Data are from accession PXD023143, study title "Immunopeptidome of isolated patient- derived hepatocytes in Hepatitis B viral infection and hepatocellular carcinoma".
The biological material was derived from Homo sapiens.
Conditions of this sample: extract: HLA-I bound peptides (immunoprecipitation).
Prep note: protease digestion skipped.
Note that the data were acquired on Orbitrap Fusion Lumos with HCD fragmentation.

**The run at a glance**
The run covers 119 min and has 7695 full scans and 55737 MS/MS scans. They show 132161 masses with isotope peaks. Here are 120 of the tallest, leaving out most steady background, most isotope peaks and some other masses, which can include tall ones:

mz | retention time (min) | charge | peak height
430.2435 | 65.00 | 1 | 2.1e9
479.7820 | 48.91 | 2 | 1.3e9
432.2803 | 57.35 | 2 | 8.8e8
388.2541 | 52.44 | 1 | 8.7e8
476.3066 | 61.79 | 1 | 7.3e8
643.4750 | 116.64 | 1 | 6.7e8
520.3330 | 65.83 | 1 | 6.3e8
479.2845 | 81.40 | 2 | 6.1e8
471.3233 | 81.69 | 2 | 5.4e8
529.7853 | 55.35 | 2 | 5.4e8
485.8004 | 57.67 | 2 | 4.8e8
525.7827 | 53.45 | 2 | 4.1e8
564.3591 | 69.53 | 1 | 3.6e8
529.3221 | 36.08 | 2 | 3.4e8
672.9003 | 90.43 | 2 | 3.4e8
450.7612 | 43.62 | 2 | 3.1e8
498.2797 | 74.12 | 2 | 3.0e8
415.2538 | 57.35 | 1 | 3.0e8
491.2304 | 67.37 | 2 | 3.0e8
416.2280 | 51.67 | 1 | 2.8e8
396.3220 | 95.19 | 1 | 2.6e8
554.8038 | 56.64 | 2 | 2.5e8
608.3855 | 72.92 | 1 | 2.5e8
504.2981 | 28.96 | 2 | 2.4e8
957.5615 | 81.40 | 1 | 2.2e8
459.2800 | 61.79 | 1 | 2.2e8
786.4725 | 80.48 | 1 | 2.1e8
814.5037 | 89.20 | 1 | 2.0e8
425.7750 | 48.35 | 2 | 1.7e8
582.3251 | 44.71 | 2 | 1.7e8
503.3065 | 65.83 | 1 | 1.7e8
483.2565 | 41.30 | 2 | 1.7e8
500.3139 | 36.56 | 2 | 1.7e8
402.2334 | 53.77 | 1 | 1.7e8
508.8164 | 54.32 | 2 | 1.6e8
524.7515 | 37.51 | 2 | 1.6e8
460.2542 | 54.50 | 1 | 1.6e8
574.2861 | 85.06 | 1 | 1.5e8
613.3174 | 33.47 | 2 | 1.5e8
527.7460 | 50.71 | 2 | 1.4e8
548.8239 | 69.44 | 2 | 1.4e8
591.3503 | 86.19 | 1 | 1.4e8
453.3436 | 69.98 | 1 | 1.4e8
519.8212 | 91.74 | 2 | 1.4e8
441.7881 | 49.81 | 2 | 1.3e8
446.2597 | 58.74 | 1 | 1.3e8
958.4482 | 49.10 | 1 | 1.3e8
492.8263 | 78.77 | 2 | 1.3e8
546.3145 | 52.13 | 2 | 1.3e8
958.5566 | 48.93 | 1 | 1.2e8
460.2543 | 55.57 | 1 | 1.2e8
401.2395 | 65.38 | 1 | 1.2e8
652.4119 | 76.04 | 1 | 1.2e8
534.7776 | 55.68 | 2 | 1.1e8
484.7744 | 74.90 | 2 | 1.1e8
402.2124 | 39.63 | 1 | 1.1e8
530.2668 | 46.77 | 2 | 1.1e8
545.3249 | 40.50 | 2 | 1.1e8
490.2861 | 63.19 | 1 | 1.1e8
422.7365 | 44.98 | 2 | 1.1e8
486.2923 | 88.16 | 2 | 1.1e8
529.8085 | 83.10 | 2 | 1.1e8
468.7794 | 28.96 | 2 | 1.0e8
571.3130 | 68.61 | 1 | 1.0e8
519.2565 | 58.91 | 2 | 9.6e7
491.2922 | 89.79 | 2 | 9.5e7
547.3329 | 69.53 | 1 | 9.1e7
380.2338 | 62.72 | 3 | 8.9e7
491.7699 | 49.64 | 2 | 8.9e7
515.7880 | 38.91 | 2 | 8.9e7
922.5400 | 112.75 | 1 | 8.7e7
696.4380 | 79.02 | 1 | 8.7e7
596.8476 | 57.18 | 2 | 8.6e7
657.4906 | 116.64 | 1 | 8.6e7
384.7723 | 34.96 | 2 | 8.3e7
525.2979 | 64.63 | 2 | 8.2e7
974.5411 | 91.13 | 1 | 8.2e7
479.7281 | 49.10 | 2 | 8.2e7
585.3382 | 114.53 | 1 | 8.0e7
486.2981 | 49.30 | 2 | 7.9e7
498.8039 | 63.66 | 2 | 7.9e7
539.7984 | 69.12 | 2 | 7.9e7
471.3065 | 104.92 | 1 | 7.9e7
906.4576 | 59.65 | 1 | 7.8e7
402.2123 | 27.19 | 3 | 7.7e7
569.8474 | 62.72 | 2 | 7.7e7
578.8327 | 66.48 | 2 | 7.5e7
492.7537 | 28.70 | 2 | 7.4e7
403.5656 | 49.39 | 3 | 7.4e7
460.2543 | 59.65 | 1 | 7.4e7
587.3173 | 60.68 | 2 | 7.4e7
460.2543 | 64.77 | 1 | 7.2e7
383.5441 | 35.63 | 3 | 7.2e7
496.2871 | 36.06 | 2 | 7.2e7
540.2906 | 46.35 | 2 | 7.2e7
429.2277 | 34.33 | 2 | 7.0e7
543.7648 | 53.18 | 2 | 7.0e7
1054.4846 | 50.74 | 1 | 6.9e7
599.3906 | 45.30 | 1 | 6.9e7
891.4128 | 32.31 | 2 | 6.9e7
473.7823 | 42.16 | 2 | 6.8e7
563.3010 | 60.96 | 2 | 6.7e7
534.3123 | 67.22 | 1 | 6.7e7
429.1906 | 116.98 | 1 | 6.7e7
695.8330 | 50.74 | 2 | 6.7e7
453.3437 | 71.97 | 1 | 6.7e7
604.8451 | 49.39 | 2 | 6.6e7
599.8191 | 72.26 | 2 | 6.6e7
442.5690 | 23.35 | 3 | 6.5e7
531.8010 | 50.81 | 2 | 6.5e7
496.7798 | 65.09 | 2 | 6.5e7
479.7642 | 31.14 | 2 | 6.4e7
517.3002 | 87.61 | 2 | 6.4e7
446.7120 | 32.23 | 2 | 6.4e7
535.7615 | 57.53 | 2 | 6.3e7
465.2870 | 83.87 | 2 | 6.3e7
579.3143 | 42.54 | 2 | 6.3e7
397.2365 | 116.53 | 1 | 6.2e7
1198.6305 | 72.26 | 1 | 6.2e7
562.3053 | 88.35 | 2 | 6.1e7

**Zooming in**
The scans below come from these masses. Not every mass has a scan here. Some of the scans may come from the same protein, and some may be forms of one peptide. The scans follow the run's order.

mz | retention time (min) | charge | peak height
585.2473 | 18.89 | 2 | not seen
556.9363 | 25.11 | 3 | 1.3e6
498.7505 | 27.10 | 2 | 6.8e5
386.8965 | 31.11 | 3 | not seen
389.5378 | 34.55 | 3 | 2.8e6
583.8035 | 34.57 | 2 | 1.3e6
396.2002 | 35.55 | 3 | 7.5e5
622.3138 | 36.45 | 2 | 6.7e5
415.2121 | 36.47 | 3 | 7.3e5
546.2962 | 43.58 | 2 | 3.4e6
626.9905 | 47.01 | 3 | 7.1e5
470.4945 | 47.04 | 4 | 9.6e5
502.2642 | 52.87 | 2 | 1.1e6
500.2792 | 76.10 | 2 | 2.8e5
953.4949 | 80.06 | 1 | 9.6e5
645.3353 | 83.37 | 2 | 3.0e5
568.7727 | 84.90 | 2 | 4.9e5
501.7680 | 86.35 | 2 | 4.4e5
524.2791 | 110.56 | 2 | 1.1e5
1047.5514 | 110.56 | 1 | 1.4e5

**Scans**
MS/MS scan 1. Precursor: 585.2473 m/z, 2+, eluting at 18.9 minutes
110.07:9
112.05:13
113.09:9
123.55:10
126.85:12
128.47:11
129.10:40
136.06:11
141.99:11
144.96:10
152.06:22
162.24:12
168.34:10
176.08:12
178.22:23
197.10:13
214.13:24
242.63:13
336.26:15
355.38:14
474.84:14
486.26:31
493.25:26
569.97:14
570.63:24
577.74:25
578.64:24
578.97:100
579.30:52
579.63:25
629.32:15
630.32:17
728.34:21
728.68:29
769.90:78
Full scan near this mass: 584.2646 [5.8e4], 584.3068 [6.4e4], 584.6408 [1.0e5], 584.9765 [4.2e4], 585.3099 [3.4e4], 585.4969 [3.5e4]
What each peak is: -
Top hit: no reliable match

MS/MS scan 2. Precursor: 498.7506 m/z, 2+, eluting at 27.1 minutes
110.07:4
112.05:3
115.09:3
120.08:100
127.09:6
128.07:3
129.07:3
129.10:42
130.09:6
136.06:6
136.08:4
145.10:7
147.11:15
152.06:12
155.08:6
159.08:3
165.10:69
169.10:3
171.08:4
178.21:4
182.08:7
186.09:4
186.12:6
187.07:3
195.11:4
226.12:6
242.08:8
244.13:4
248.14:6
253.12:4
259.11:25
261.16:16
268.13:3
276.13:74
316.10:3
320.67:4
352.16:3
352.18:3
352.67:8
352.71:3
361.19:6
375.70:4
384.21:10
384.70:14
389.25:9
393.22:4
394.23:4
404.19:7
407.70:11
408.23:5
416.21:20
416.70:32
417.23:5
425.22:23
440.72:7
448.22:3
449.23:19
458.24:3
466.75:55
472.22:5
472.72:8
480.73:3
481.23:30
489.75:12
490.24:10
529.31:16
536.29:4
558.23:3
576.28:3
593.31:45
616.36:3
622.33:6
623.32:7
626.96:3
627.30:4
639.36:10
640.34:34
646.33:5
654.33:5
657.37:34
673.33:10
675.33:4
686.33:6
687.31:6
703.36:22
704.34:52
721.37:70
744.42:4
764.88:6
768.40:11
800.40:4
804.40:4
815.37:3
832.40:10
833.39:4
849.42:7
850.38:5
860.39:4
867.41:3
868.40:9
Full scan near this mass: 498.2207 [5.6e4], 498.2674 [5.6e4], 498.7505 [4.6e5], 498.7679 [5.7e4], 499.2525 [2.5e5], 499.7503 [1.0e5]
What each peak is:
y1 147.11
y2 261.16
y3 389.25
y4 536.29
y5 593.31
y6 721.37
y6^2 361.19
y7 849.42
y7^2 425.22
b2 276.13
b3 404.19
b7 850.38
y1-H2O 129.10
y1-NH3 130.09
y2-NH3 244.13
y5-CH4SO 529.31
y5-NH3 576.28
y6-CH4SO 657.37
y6-NH3 704.34
y6-NH3^2 352.67
y7-NH3 832.40
y7-CH4SO^2 393.22
y7-NH3^2 416.70
b2-NH3 259.11
a2 248.14
p-CH4SO^2 466.75
p-H2O^2 489.75
p-NH3^2 490.24
immonium F 120.08
Top hit: FQQGM(ox)KNK, probability 99%
Source protein: Sodium/potassium-transporting ATPase subunit alpha-1 (ATP1A1, P05023) (or a close relative)

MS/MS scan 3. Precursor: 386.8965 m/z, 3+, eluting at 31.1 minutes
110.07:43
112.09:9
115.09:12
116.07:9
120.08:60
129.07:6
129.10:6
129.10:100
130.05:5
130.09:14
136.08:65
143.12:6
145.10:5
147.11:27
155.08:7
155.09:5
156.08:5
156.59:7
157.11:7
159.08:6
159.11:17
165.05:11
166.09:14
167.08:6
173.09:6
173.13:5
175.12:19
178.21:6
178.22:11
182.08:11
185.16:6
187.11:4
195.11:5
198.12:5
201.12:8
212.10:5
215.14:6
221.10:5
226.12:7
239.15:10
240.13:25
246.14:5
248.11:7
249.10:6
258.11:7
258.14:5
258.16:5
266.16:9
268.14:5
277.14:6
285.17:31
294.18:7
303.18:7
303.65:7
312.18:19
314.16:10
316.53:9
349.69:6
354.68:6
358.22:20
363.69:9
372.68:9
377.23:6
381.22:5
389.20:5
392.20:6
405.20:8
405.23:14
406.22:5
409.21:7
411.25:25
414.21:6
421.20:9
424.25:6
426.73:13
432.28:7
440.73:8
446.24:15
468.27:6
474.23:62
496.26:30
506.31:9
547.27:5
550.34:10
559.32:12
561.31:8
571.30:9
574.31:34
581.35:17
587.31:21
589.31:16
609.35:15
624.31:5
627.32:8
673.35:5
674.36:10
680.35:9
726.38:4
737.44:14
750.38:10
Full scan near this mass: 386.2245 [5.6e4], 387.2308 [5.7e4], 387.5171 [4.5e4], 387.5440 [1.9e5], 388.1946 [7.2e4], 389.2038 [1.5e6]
What each peak is:
y1 166.09
y2 294.18
y4 550.34
b2 285.17
b4 496.26
b5 609.35
b6 737.44
b2-NH3 268.14
b7-H2O^2 424.25
a4 468.27
a5 581.35
p-NH3^3 381.22
immonium R-NH3 112.09
immonium F 120.08
Top hit: RQPNIKQKF, probability 99%
Source protein: Phosphofurin acidic cluster sorting protein 1 (PACS1, Q6VY07)
Probably co-isolated: RTSEIYVHR (3+), giving y1 175.12, b2 258.16, y2 312.18, y3 411.25, b4 474.23, y4 574.31, b5 587.31, b6 750.38

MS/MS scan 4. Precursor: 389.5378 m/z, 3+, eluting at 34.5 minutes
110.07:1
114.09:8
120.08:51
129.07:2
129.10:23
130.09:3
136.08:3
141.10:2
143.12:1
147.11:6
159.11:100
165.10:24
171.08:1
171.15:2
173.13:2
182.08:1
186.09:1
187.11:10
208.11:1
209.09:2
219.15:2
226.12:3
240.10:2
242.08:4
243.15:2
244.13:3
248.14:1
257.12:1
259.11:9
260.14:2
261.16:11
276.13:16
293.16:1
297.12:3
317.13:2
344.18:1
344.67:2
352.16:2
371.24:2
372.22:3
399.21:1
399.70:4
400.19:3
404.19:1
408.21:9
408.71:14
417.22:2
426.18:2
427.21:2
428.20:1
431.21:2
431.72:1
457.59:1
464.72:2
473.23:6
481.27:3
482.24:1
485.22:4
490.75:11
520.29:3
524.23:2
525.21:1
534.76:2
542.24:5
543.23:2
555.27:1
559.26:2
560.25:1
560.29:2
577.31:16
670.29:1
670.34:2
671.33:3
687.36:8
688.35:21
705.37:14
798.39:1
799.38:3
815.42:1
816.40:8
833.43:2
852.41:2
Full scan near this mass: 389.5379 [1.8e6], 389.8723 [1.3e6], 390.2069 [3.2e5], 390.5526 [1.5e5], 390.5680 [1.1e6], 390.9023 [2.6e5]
What each peak is:
y1 147.11
y2 261.16
y4 520.29
y5 577.31
y6 705.37
y7 833.43
y7^2 417.22
y8^2 490.75
b2 187.11
y1-H2O 129.10
y1-NH3 130.09
y2-H2O 243.15
y2-NH3 244.13
y3-H2O 371.24
y3-NH3 372.22
y6-NH3 688.35
y6-NH3^2 344.67
y7-NH3 816.40
y7-NH3^2 408.71
y8-NH3^2 482.24
a2 159.11
internal-FQ-CO 248.14
internal-QQ 257.12
internal-MK 260.14
internal-FQ 276.13
internal-QGM 317.13
internal-FQQ 404.19
internal-GMKN 431.21
immonium F 120.08
Top hit: SVFQQGMKNK, probability 99%
Source protein: Sodium/potassium-transporting ATPase subunit alpha-1 (ATP1A1, P05023) (or a close relative)

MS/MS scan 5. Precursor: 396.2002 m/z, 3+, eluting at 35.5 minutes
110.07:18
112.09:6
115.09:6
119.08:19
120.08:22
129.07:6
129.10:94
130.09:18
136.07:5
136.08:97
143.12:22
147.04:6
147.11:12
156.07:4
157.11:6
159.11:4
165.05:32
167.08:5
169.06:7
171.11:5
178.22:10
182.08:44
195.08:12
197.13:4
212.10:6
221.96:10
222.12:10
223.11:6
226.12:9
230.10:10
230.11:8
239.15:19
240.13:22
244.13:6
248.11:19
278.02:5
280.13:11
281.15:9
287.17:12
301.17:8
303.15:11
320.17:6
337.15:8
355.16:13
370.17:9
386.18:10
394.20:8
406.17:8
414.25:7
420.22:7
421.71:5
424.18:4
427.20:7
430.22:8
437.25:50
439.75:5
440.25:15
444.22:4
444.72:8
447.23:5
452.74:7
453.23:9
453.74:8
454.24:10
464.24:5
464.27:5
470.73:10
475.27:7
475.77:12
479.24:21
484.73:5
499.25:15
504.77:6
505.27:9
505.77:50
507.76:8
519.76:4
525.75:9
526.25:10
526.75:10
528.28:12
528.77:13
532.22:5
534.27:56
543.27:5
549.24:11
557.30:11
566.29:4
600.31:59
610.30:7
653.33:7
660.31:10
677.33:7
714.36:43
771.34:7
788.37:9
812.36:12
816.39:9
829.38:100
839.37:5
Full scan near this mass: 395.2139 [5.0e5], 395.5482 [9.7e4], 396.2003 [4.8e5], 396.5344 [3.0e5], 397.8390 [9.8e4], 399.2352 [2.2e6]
What each peak is:
y1 182.08
y2 281.15
y3 437.25
y4 600.31
y5 714.36
y6 829.38
y7^2 479.24
y8^2 543.27
b2 230.11
y3-NH3 420.22
y6-NH3 812.36
y7-NH3^2 470.73
y8-H2O^2 534.27
b2-H2O 212.10
b7-H2O^2 444.72
internal-DNYR 549.24
immonium R-NH3 112.09
immonium Y 136.08
Top hit: TQKDNYRVY, probability 99%
Source protein: Neutrophil cytosol factor 4 (NCF4, Q15080)

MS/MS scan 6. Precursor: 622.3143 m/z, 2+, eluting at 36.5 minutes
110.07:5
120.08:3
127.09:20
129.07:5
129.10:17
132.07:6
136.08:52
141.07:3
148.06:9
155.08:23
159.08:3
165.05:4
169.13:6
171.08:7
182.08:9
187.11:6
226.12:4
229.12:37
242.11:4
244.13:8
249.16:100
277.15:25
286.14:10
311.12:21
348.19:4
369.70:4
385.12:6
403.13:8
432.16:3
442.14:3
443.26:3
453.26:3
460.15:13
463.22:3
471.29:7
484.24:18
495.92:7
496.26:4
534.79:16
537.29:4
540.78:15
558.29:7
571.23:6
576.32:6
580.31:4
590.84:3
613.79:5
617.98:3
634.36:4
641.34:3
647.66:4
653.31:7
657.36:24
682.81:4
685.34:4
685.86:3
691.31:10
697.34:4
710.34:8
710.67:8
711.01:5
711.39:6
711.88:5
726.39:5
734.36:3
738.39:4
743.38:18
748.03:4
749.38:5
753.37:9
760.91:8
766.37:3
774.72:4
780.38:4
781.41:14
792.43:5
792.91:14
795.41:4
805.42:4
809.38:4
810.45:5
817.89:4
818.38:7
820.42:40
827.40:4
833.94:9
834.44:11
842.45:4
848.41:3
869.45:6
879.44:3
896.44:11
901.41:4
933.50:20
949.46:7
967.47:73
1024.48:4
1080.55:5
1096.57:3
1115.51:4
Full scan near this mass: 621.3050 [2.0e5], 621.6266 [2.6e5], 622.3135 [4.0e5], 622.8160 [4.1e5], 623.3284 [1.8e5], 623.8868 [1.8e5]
What each peak is:
y1 148.06
y2 311.12
y5 653.31
y6 781.41
y7 896.44
y8 967.47
y8^2 484.24
y9 1080.55
y9^2 540.78
b2 277.15
b3 348.19
b4 463.22
b7 834.44
b8 933.50
b9 1096.57
y8-H2O 949.46
a2 249.16
internal-DK 244.13
internal-ADKK 443.26
internal-KKDV 471.29
immonium Y 136.08
Top hit: YIADKKDVYE, probability 99%
Source protein: Acyl carrier protein, mitochondrial (NDUFAB1, O14561)

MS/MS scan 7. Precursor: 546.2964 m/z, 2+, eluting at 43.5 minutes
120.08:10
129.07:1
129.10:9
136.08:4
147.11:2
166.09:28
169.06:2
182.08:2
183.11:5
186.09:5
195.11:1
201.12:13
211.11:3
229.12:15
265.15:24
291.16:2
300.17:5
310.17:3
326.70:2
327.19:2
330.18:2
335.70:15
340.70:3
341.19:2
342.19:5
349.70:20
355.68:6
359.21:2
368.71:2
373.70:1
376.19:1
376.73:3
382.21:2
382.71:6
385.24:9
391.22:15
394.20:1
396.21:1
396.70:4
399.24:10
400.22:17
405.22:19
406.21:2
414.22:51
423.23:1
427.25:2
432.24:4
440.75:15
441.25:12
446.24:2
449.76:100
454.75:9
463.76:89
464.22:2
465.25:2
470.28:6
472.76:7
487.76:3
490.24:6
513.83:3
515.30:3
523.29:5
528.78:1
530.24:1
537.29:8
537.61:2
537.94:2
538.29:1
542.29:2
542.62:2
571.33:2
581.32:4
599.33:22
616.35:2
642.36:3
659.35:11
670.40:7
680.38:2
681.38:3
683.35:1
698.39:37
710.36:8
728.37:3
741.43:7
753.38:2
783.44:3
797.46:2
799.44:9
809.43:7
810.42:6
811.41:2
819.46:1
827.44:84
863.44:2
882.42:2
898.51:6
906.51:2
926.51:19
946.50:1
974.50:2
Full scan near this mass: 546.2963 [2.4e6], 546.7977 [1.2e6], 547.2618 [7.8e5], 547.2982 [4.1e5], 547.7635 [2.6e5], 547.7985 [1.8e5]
What each peak is:
y1 166.09
y2 265.15
y3 394.20
y7 906.51
b2 186.09
b3 342.19
b4 470.28
b5 599.33
b5^2 300.17
b6 698.39
b6^2 349.70
b7 827.44
b7^2 414.22
b8 926.51
b8^2 463.76
y3-H2O 376.19
b2-NH3 169.06
b5-H2O 581.32
b5-H2O^2 291.16
b6-H2O 680.38
b6-H2O^2 340.70
b6-NH3^2 341.19
b7-H2O 809.43
b7-H2O^2 405.22
b8-H2O^2 454.75
a5 571.33
a6 670.40
a7 799.44
a8 898.51
p-H2O^2 537.29
internal-EV-CO 201.12
internal-EV-H2O 211.11
internal-EV 229.12
immonium F 120.08
Top hit: GQRKEVEVF, probability 99%
Source protein: PDZ domain-containing protein GIPC1 (GIPC1, O14908)

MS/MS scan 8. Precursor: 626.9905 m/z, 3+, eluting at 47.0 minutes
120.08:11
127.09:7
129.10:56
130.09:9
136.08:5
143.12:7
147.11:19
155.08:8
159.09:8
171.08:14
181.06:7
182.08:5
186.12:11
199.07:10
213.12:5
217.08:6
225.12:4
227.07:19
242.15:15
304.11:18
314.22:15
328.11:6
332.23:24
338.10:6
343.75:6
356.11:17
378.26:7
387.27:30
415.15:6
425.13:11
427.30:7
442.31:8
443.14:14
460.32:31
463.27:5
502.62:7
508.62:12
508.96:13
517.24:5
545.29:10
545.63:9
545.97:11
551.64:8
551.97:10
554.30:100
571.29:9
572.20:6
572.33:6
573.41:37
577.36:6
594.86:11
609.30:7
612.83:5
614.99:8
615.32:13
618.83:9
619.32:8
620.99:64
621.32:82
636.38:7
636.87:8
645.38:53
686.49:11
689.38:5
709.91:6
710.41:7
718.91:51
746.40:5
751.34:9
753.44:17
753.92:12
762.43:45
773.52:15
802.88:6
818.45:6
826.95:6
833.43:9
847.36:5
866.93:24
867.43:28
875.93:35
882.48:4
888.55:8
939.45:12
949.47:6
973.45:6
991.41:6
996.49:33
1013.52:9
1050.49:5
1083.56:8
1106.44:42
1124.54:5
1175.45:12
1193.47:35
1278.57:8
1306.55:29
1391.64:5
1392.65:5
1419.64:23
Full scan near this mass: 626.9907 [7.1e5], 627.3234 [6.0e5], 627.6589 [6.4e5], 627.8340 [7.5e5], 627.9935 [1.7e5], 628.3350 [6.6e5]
What each peak is:
y1 147.11
y3 332.23
y4 460.32
y5 573.41
y6 686.49
y6^2 343.75
y7 773.52
y7^2 387.27
y8 888.55
y11^2 594.86
y12^2 645.38
y13^2 718.91
y14^2 762.43
y14^3 508.62
y15^2 826.95
y15^3 551.64
b2 227.07
b3 356.11
b4 443.14
b7 847.36
b9 991.41
b10 1106.44
b11 1193.47
b12 1306.55
b13 1419.64
b15^2 802.88
b16^2 866.93
y1-H2O 129.10
y1-NH3 130.09
y3-H2O 314.22
y4-H2O 442.31
y7-H2O^2 378.26
y12-H2O^2 636.38
y13-H2O^2 709.91
y14-NH3^2 753.92
y15-NH3^2 818.45
b3-H2O 338.10
b4-H2O 425.13
b5-H2O 572.20
b11-H2O 1175.45
a2 199.07
a3 328.11
a4 415.15
a12 1278.57
a13 1391.64
p-H2O^3 620.99
p-NH3^3 621.32
internal-KG 186.12
internal-ES 217.08
internal-IKGK 427.30
immonium F 120.08
y14^3 iso1 508.96
y15^3 iso1 551.97
y12-H2O^2 iso1 636.87
y13-H2O^2 iso1 710.41
b16^2 iso1 867.43
a13 iso1 1392.65
Top hit: (pyro)-QDESFTRGSDSLIKGKK, probability 99%
Source protein: Prohibitin-2 (PHB2, Q99623)

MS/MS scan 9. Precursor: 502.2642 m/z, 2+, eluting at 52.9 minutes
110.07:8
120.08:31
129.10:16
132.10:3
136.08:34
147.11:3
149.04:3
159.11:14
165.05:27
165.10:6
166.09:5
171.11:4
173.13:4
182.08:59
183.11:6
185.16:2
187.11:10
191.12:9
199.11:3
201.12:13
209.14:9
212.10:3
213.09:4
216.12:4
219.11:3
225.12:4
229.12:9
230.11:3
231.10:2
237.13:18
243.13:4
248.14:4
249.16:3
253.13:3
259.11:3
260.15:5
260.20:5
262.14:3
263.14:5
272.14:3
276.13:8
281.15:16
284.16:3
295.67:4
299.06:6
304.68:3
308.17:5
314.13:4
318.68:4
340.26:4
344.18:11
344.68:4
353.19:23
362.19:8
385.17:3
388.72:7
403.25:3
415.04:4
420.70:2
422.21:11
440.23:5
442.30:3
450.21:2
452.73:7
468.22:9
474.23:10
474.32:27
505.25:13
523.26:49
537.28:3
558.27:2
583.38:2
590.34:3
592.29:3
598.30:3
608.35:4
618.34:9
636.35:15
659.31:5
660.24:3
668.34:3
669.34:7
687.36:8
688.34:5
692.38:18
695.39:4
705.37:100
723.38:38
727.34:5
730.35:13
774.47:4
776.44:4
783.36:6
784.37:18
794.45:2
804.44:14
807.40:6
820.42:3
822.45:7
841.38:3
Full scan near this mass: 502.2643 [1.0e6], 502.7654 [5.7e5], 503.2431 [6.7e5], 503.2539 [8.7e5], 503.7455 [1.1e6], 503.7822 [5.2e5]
What each peak is:
y1 182.08
y2 281.15
b2 237.13
b3 308.17
b4 422.21
b5 523.26
b5^2 262.14
b6 636.35
b6^2 318.68
b7 723.38
b7^2 362.19
b8 822.45
y2-H2O 263.14
b5-H2O 505.25
b5-H2O^2 253.13
b6-H2O 618.34
b7-H2O 705.37
b7-H2O^2 353.19
b8-H2O 804.44
a2 209.14
a6 608.35
a7 695.39
a8 794.45
internal-SV-CO 159.11
internal-VA 171.11
internal-LS-CO 173.13
internal-LS-H2O 183.11
internal-SV 187.11
internal-LS 201.12
immonium H 110.07
immonium Y 136.08
Top hit: HVANTLSVY, probability 99%
Source protein: GPI-anchor transamidase (PIGK, Q92643)

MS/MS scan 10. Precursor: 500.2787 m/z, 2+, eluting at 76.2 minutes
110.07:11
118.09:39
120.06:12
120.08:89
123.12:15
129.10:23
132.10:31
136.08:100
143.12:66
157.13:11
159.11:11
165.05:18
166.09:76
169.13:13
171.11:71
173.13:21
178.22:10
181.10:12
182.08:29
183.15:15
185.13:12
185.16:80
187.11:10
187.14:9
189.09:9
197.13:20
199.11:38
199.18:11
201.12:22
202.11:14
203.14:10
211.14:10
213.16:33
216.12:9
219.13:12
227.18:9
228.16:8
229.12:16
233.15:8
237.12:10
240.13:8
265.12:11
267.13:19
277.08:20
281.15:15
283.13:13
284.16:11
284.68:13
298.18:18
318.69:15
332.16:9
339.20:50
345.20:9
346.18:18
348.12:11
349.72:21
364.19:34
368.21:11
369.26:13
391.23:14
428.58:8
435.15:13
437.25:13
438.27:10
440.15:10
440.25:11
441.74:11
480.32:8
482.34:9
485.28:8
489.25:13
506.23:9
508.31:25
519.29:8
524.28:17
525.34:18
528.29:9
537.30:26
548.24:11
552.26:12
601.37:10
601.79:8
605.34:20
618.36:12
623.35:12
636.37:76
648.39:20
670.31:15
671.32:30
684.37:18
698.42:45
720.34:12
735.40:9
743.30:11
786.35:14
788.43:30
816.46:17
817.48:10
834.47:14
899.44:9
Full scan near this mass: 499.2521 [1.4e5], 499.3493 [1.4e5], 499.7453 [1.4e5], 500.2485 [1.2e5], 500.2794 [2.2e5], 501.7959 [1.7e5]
What each peak is:
y1 166.09
y2 267.13
y3 364.19
b2 197.13
b3 298.18
b5 508.31
b6 636.37
b8 834.47
y3-H2O 346.18
y6-H2O 684.37
b6-H2O 618.36
b8-H2O 816.46
a2 169.13
a5 480.32
internal-PIQ 339.20
internal-TPIQ 440.25
internal-PTPIQ 537.30
immonium F 120.08
Top hit: VPTPIQPTF, probability 99%
Source protein: Nuclear envelope pore membrane protein POM 121C (POM121C, A8CG34) (or a close relative)

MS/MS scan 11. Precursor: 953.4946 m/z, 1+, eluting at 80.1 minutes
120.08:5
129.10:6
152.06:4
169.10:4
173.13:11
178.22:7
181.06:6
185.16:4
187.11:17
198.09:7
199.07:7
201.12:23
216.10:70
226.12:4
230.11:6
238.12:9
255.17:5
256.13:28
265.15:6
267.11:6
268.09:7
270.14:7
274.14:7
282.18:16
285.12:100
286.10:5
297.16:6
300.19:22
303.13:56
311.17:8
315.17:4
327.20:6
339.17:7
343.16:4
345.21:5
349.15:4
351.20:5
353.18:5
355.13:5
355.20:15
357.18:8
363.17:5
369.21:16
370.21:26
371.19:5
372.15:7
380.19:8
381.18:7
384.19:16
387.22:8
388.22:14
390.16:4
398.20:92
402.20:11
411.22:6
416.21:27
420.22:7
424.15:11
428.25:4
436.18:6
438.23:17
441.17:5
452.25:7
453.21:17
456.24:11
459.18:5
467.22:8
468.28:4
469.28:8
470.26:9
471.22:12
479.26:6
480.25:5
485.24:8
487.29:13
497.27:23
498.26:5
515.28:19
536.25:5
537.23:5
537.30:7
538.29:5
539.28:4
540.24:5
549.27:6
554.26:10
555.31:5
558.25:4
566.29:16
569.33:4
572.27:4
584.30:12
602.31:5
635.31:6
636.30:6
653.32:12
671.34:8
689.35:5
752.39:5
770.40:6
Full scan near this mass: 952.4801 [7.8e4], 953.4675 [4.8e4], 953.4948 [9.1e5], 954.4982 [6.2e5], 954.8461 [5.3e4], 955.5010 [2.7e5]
What each peak is:
y2 265.15
y5 538.29
b2 216.10
b3 303.13
b4 416.21
b5 515.28
b6 602.31
b7 689.35
b4-H2O 398.20
b5-H2O 497.27
b5-NH3 498.26
b6-H2O 584.30
b7-H2O 671.34
b8-H2O 770.40
a4 388.22
a5 487.29
internal-VSS-H2O 256.13
internal-VSS 274.14
internal-SIV-H2O 282.18
internal-SIV 300.19
internal-SIVS 387.22
internal-QSIV 428.25
immonium F 120.08
Top hit: SQSIVSSVF, probability 99%
Source protein: Ras-associated and pleckstrin homology domains-containing protein 1 (RAPH1, Q70E73)

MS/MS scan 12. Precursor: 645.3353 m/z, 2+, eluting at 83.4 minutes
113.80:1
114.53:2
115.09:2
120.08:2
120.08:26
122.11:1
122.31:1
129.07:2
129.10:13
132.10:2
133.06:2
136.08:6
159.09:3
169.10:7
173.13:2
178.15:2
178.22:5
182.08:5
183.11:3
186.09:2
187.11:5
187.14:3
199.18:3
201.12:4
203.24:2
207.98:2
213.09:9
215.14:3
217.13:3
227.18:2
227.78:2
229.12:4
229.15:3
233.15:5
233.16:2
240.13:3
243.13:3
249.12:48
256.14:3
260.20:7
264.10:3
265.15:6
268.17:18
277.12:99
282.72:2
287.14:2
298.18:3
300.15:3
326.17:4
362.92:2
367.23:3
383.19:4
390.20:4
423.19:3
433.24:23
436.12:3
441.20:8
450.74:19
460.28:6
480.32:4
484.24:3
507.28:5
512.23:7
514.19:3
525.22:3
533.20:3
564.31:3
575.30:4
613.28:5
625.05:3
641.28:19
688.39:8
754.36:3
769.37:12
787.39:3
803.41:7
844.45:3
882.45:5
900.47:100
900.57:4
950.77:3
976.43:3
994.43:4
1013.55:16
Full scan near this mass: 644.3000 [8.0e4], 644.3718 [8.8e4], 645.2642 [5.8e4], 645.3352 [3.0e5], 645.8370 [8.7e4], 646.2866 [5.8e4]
What each peak is:
y1 132.10
y2 260.20
y4 460.28
y5 575.30
y6 688.39
y7 803.41
y8 900.47
y8^2 450.74
y9 1013.55
y9^2 507.28
b2 277.12
b3 390.20
y8-H2O 882.45
a2 249.12
internal-DI-CO 201.12
internal-PD 213.09
internal-EI-CO 215.14
internal-DI 229.12
internal-EI 243.13
internal-IDA 300.15
internal-IPD 326.17
internal-PDID 441.20
internal-PDIDA 512.23
internal-PDIDAE 641.28
immonium F 120.08
Top hit: FEIPDIDAEKL, probability 99%
Source protein: Acyl carrier protein, mitochondrial (NDUFAB1, O14561)

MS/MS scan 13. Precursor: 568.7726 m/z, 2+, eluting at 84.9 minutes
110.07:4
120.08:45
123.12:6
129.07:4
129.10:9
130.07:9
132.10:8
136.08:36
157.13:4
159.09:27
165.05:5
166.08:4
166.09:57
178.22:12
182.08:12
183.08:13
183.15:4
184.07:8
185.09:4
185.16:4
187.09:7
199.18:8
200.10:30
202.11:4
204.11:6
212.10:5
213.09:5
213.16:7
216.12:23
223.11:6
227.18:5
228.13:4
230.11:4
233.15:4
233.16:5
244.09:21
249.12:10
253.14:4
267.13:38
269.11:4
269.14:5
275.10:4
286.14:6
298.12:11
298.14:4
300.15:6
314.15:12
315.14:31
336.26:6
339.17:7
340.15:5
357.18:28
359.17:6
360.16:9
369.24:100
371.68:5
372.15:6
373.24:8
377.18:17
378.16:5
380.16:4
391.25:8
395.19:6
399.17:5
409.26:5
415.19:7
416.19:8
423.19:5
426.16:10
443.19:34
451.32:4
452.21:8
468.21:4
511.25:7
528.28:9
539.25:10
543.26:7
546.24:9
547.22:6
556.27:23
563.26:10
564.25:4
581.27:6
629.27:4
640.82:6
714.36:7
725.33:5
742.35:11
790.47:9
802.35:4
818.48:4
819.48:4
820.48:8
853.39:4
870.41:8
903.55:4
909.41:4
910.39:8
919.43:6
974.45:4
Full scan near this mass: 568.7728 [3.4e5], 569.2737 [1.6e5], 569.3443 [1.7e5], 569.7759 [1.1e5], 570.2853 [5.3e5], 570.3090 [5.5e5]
What each peak is:
y1 166.09
y2 267.13
y3 395.19
y4 581.27
b2 200.10
b3 314.15
b4 443.19
b5 556.27
b6 742.35
b7 870.41
y2-H2O 249.12
y3-H2O 377.18
y3-NH3 378.16
y4-H2O 563.26
y4-NH3 564.25
y7-H2O 919.43
b2-NH3 183.08
b4-NH3 426.16
b5-NH3 539.25
b6-NH3 725.33
b7-NH3 853.39
a4 415.19
a5 528.28
a6 714.36
internal-NEI-H2O 339.17
internal-NEI 357.18
internal-QNE 372.15
internal-WQT 416.19
internal-NEIW 543.26
immonium F 120.08
immonium W 159.09
Top hit: AQNEIWQTF, probability 99%
Source protein: V-type proton ATPase 116 kDa subunit a 3 (TCIRG1, Q13488)

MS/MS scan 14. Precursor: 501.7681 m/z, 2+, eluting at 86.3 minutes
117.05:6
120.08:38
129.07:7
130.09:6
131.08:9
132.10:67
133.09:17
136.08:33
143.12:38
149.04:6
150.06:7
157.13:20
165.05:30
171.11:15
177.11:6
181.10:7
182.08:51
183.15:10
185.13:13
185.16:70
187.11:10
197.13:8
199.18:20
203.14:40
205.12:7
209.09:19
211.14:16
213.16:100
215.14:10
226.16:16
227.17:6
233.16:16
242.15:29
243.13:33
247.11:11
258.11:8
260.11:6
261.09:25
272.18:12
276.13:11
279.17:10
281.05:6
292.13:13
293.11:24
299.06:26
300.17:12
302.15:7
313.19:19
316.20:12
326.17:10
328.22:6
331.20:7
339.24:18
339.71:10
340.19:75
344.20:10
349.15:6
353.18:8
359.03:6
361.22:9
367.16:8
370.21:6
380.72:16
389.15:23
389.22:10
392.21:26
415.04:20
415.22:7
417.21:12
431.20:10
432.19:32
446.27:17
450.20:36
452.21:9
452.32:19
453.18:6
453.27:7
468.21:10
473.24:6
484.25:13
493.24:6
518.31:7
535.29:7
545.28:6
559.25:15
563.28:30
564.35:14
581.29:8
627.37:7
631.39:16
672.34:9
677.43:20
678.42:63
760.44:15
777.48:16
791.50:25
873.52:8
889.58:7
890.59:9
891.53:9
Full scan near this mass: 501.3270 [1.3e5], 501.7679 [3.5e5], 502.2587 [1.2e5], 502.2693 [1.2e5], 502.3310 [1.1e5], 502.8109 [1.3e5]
What each peak is:
y1 132.10
y2 203.14
y3 331.20
b2 171.11
b3 302.15
b4 431.20
b5 559.25
b6 672.34
y2-H2O 185.13
y3-H2O 313.19
a2 143.12
Top hit: GLMEQIQAL, probability 90%
Source protein: PHD finger protein 12 (PHF12, Q96QT6)

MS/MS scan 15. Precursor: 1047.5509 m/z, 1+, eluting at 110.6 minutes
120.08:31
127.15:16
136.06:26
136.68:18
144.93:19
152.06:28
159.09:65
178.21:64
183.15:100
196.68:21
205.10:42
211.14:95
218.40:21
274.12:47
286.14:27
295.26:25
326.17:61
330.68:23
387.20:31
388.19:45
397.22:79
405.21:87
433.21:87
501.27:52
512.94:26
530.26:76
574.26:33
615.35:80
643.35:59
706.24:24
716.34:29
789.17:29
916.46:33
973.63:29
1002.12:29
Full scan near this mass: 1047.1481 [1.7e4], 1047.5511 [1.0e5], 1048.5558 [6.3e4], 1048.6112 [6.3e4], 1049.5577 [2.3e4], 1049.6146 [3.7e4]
What each peak is:
y3 405.21
y5 615.35
b2 205.10
b4 433.21
b5 530.26
b6 643.35
b8 916.46
y3-H2O 387.20
internal-GID 286.14
internal-IDP 326.17
internal-PIW 397.22
immonium F 120.08
immonium W 159.09
Top hit: FGIDPIWSL, probability 99%
Source protein: V-type proton ATPase 116 kDa subunit a 3 (TCIRG1, Q13488)

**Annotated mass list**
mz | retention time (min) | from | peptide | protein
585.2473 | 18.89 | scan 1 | unknown | -
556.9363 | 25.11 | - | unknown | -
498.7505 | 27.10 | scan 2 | FQQGM(ox)KNK | ATP1A1 (or a close relative)
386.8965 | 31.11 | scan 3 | RQPNIKQKF | PACS1
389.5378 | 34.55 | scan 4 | SVFQQGMKNK | ATP1A1 (or a close relative)
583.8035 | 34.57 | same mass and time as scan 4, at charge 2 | SVFQQGMKNK | ATP1A1 (or a close relative)
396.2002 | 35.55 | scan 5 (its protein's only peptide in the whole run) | TQKDNYRVY | NCF4 (rests on one peptide)
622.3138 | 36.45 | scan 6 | YIADKKDVYE | NDUFAB1
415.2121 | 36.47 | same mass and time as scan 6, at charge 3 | YIADKKDVYE | NDUFAB1
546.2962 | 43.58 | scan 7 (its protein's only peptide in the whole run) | GQRKEVEVF | GIPC1 (rests on one peptide)
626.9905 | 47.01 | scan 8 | (pyro)-QDESFTRGSDSLIKGKK | PHB2
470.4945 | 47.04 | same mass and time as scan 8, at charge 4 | (pyro)-QDESFTRGSDSLIKGKK | PHB2
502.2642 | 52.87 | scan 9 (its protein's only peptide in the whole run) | HVANTLSVY | PIGK (rests on one peptide)
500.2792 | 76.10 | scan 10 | VPTPIQPTF | POM121C (or a close relative)
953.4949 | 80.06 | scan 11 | SQSIVSSVF | RAPH1
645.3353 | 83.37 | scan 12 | FEIPDIDAEKL | NDUFAB1
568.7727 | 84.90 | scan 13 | AQNEIWQTF | TCIRG1
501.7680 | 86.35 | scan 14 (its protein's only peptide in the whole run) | GLMEQIQAL | PHF12 (rests on one peptide)
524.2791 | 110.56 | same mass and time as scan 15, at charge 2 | FGIDPIWSL | TCIRG1
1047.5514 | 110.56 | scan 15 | FGIDPIWSL | TCIRG1

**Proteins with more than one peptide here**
- Scans 2 and 4: 2 peptides of Sodium/potassium-transporting ATPase subunit alpha-1 (ATP1A1, P05023). These scans cover residues 943-952 of its 1023 residues. Each could also come from a close relative.
- Scans 6 and 12: 2 peptides of Acyl carrier protein, mitochondrial (NDUFAB1, O14561). These scans cover residues 128-138 and 147-156 of its 156 residues.
- Scans 13 and 15: 2 peptides of V-type proton ATPase 116 kDa subunit a 3 (TCIRG1, Q13488). These scans cover residues 432-440 and 514-522 of its 830 residues.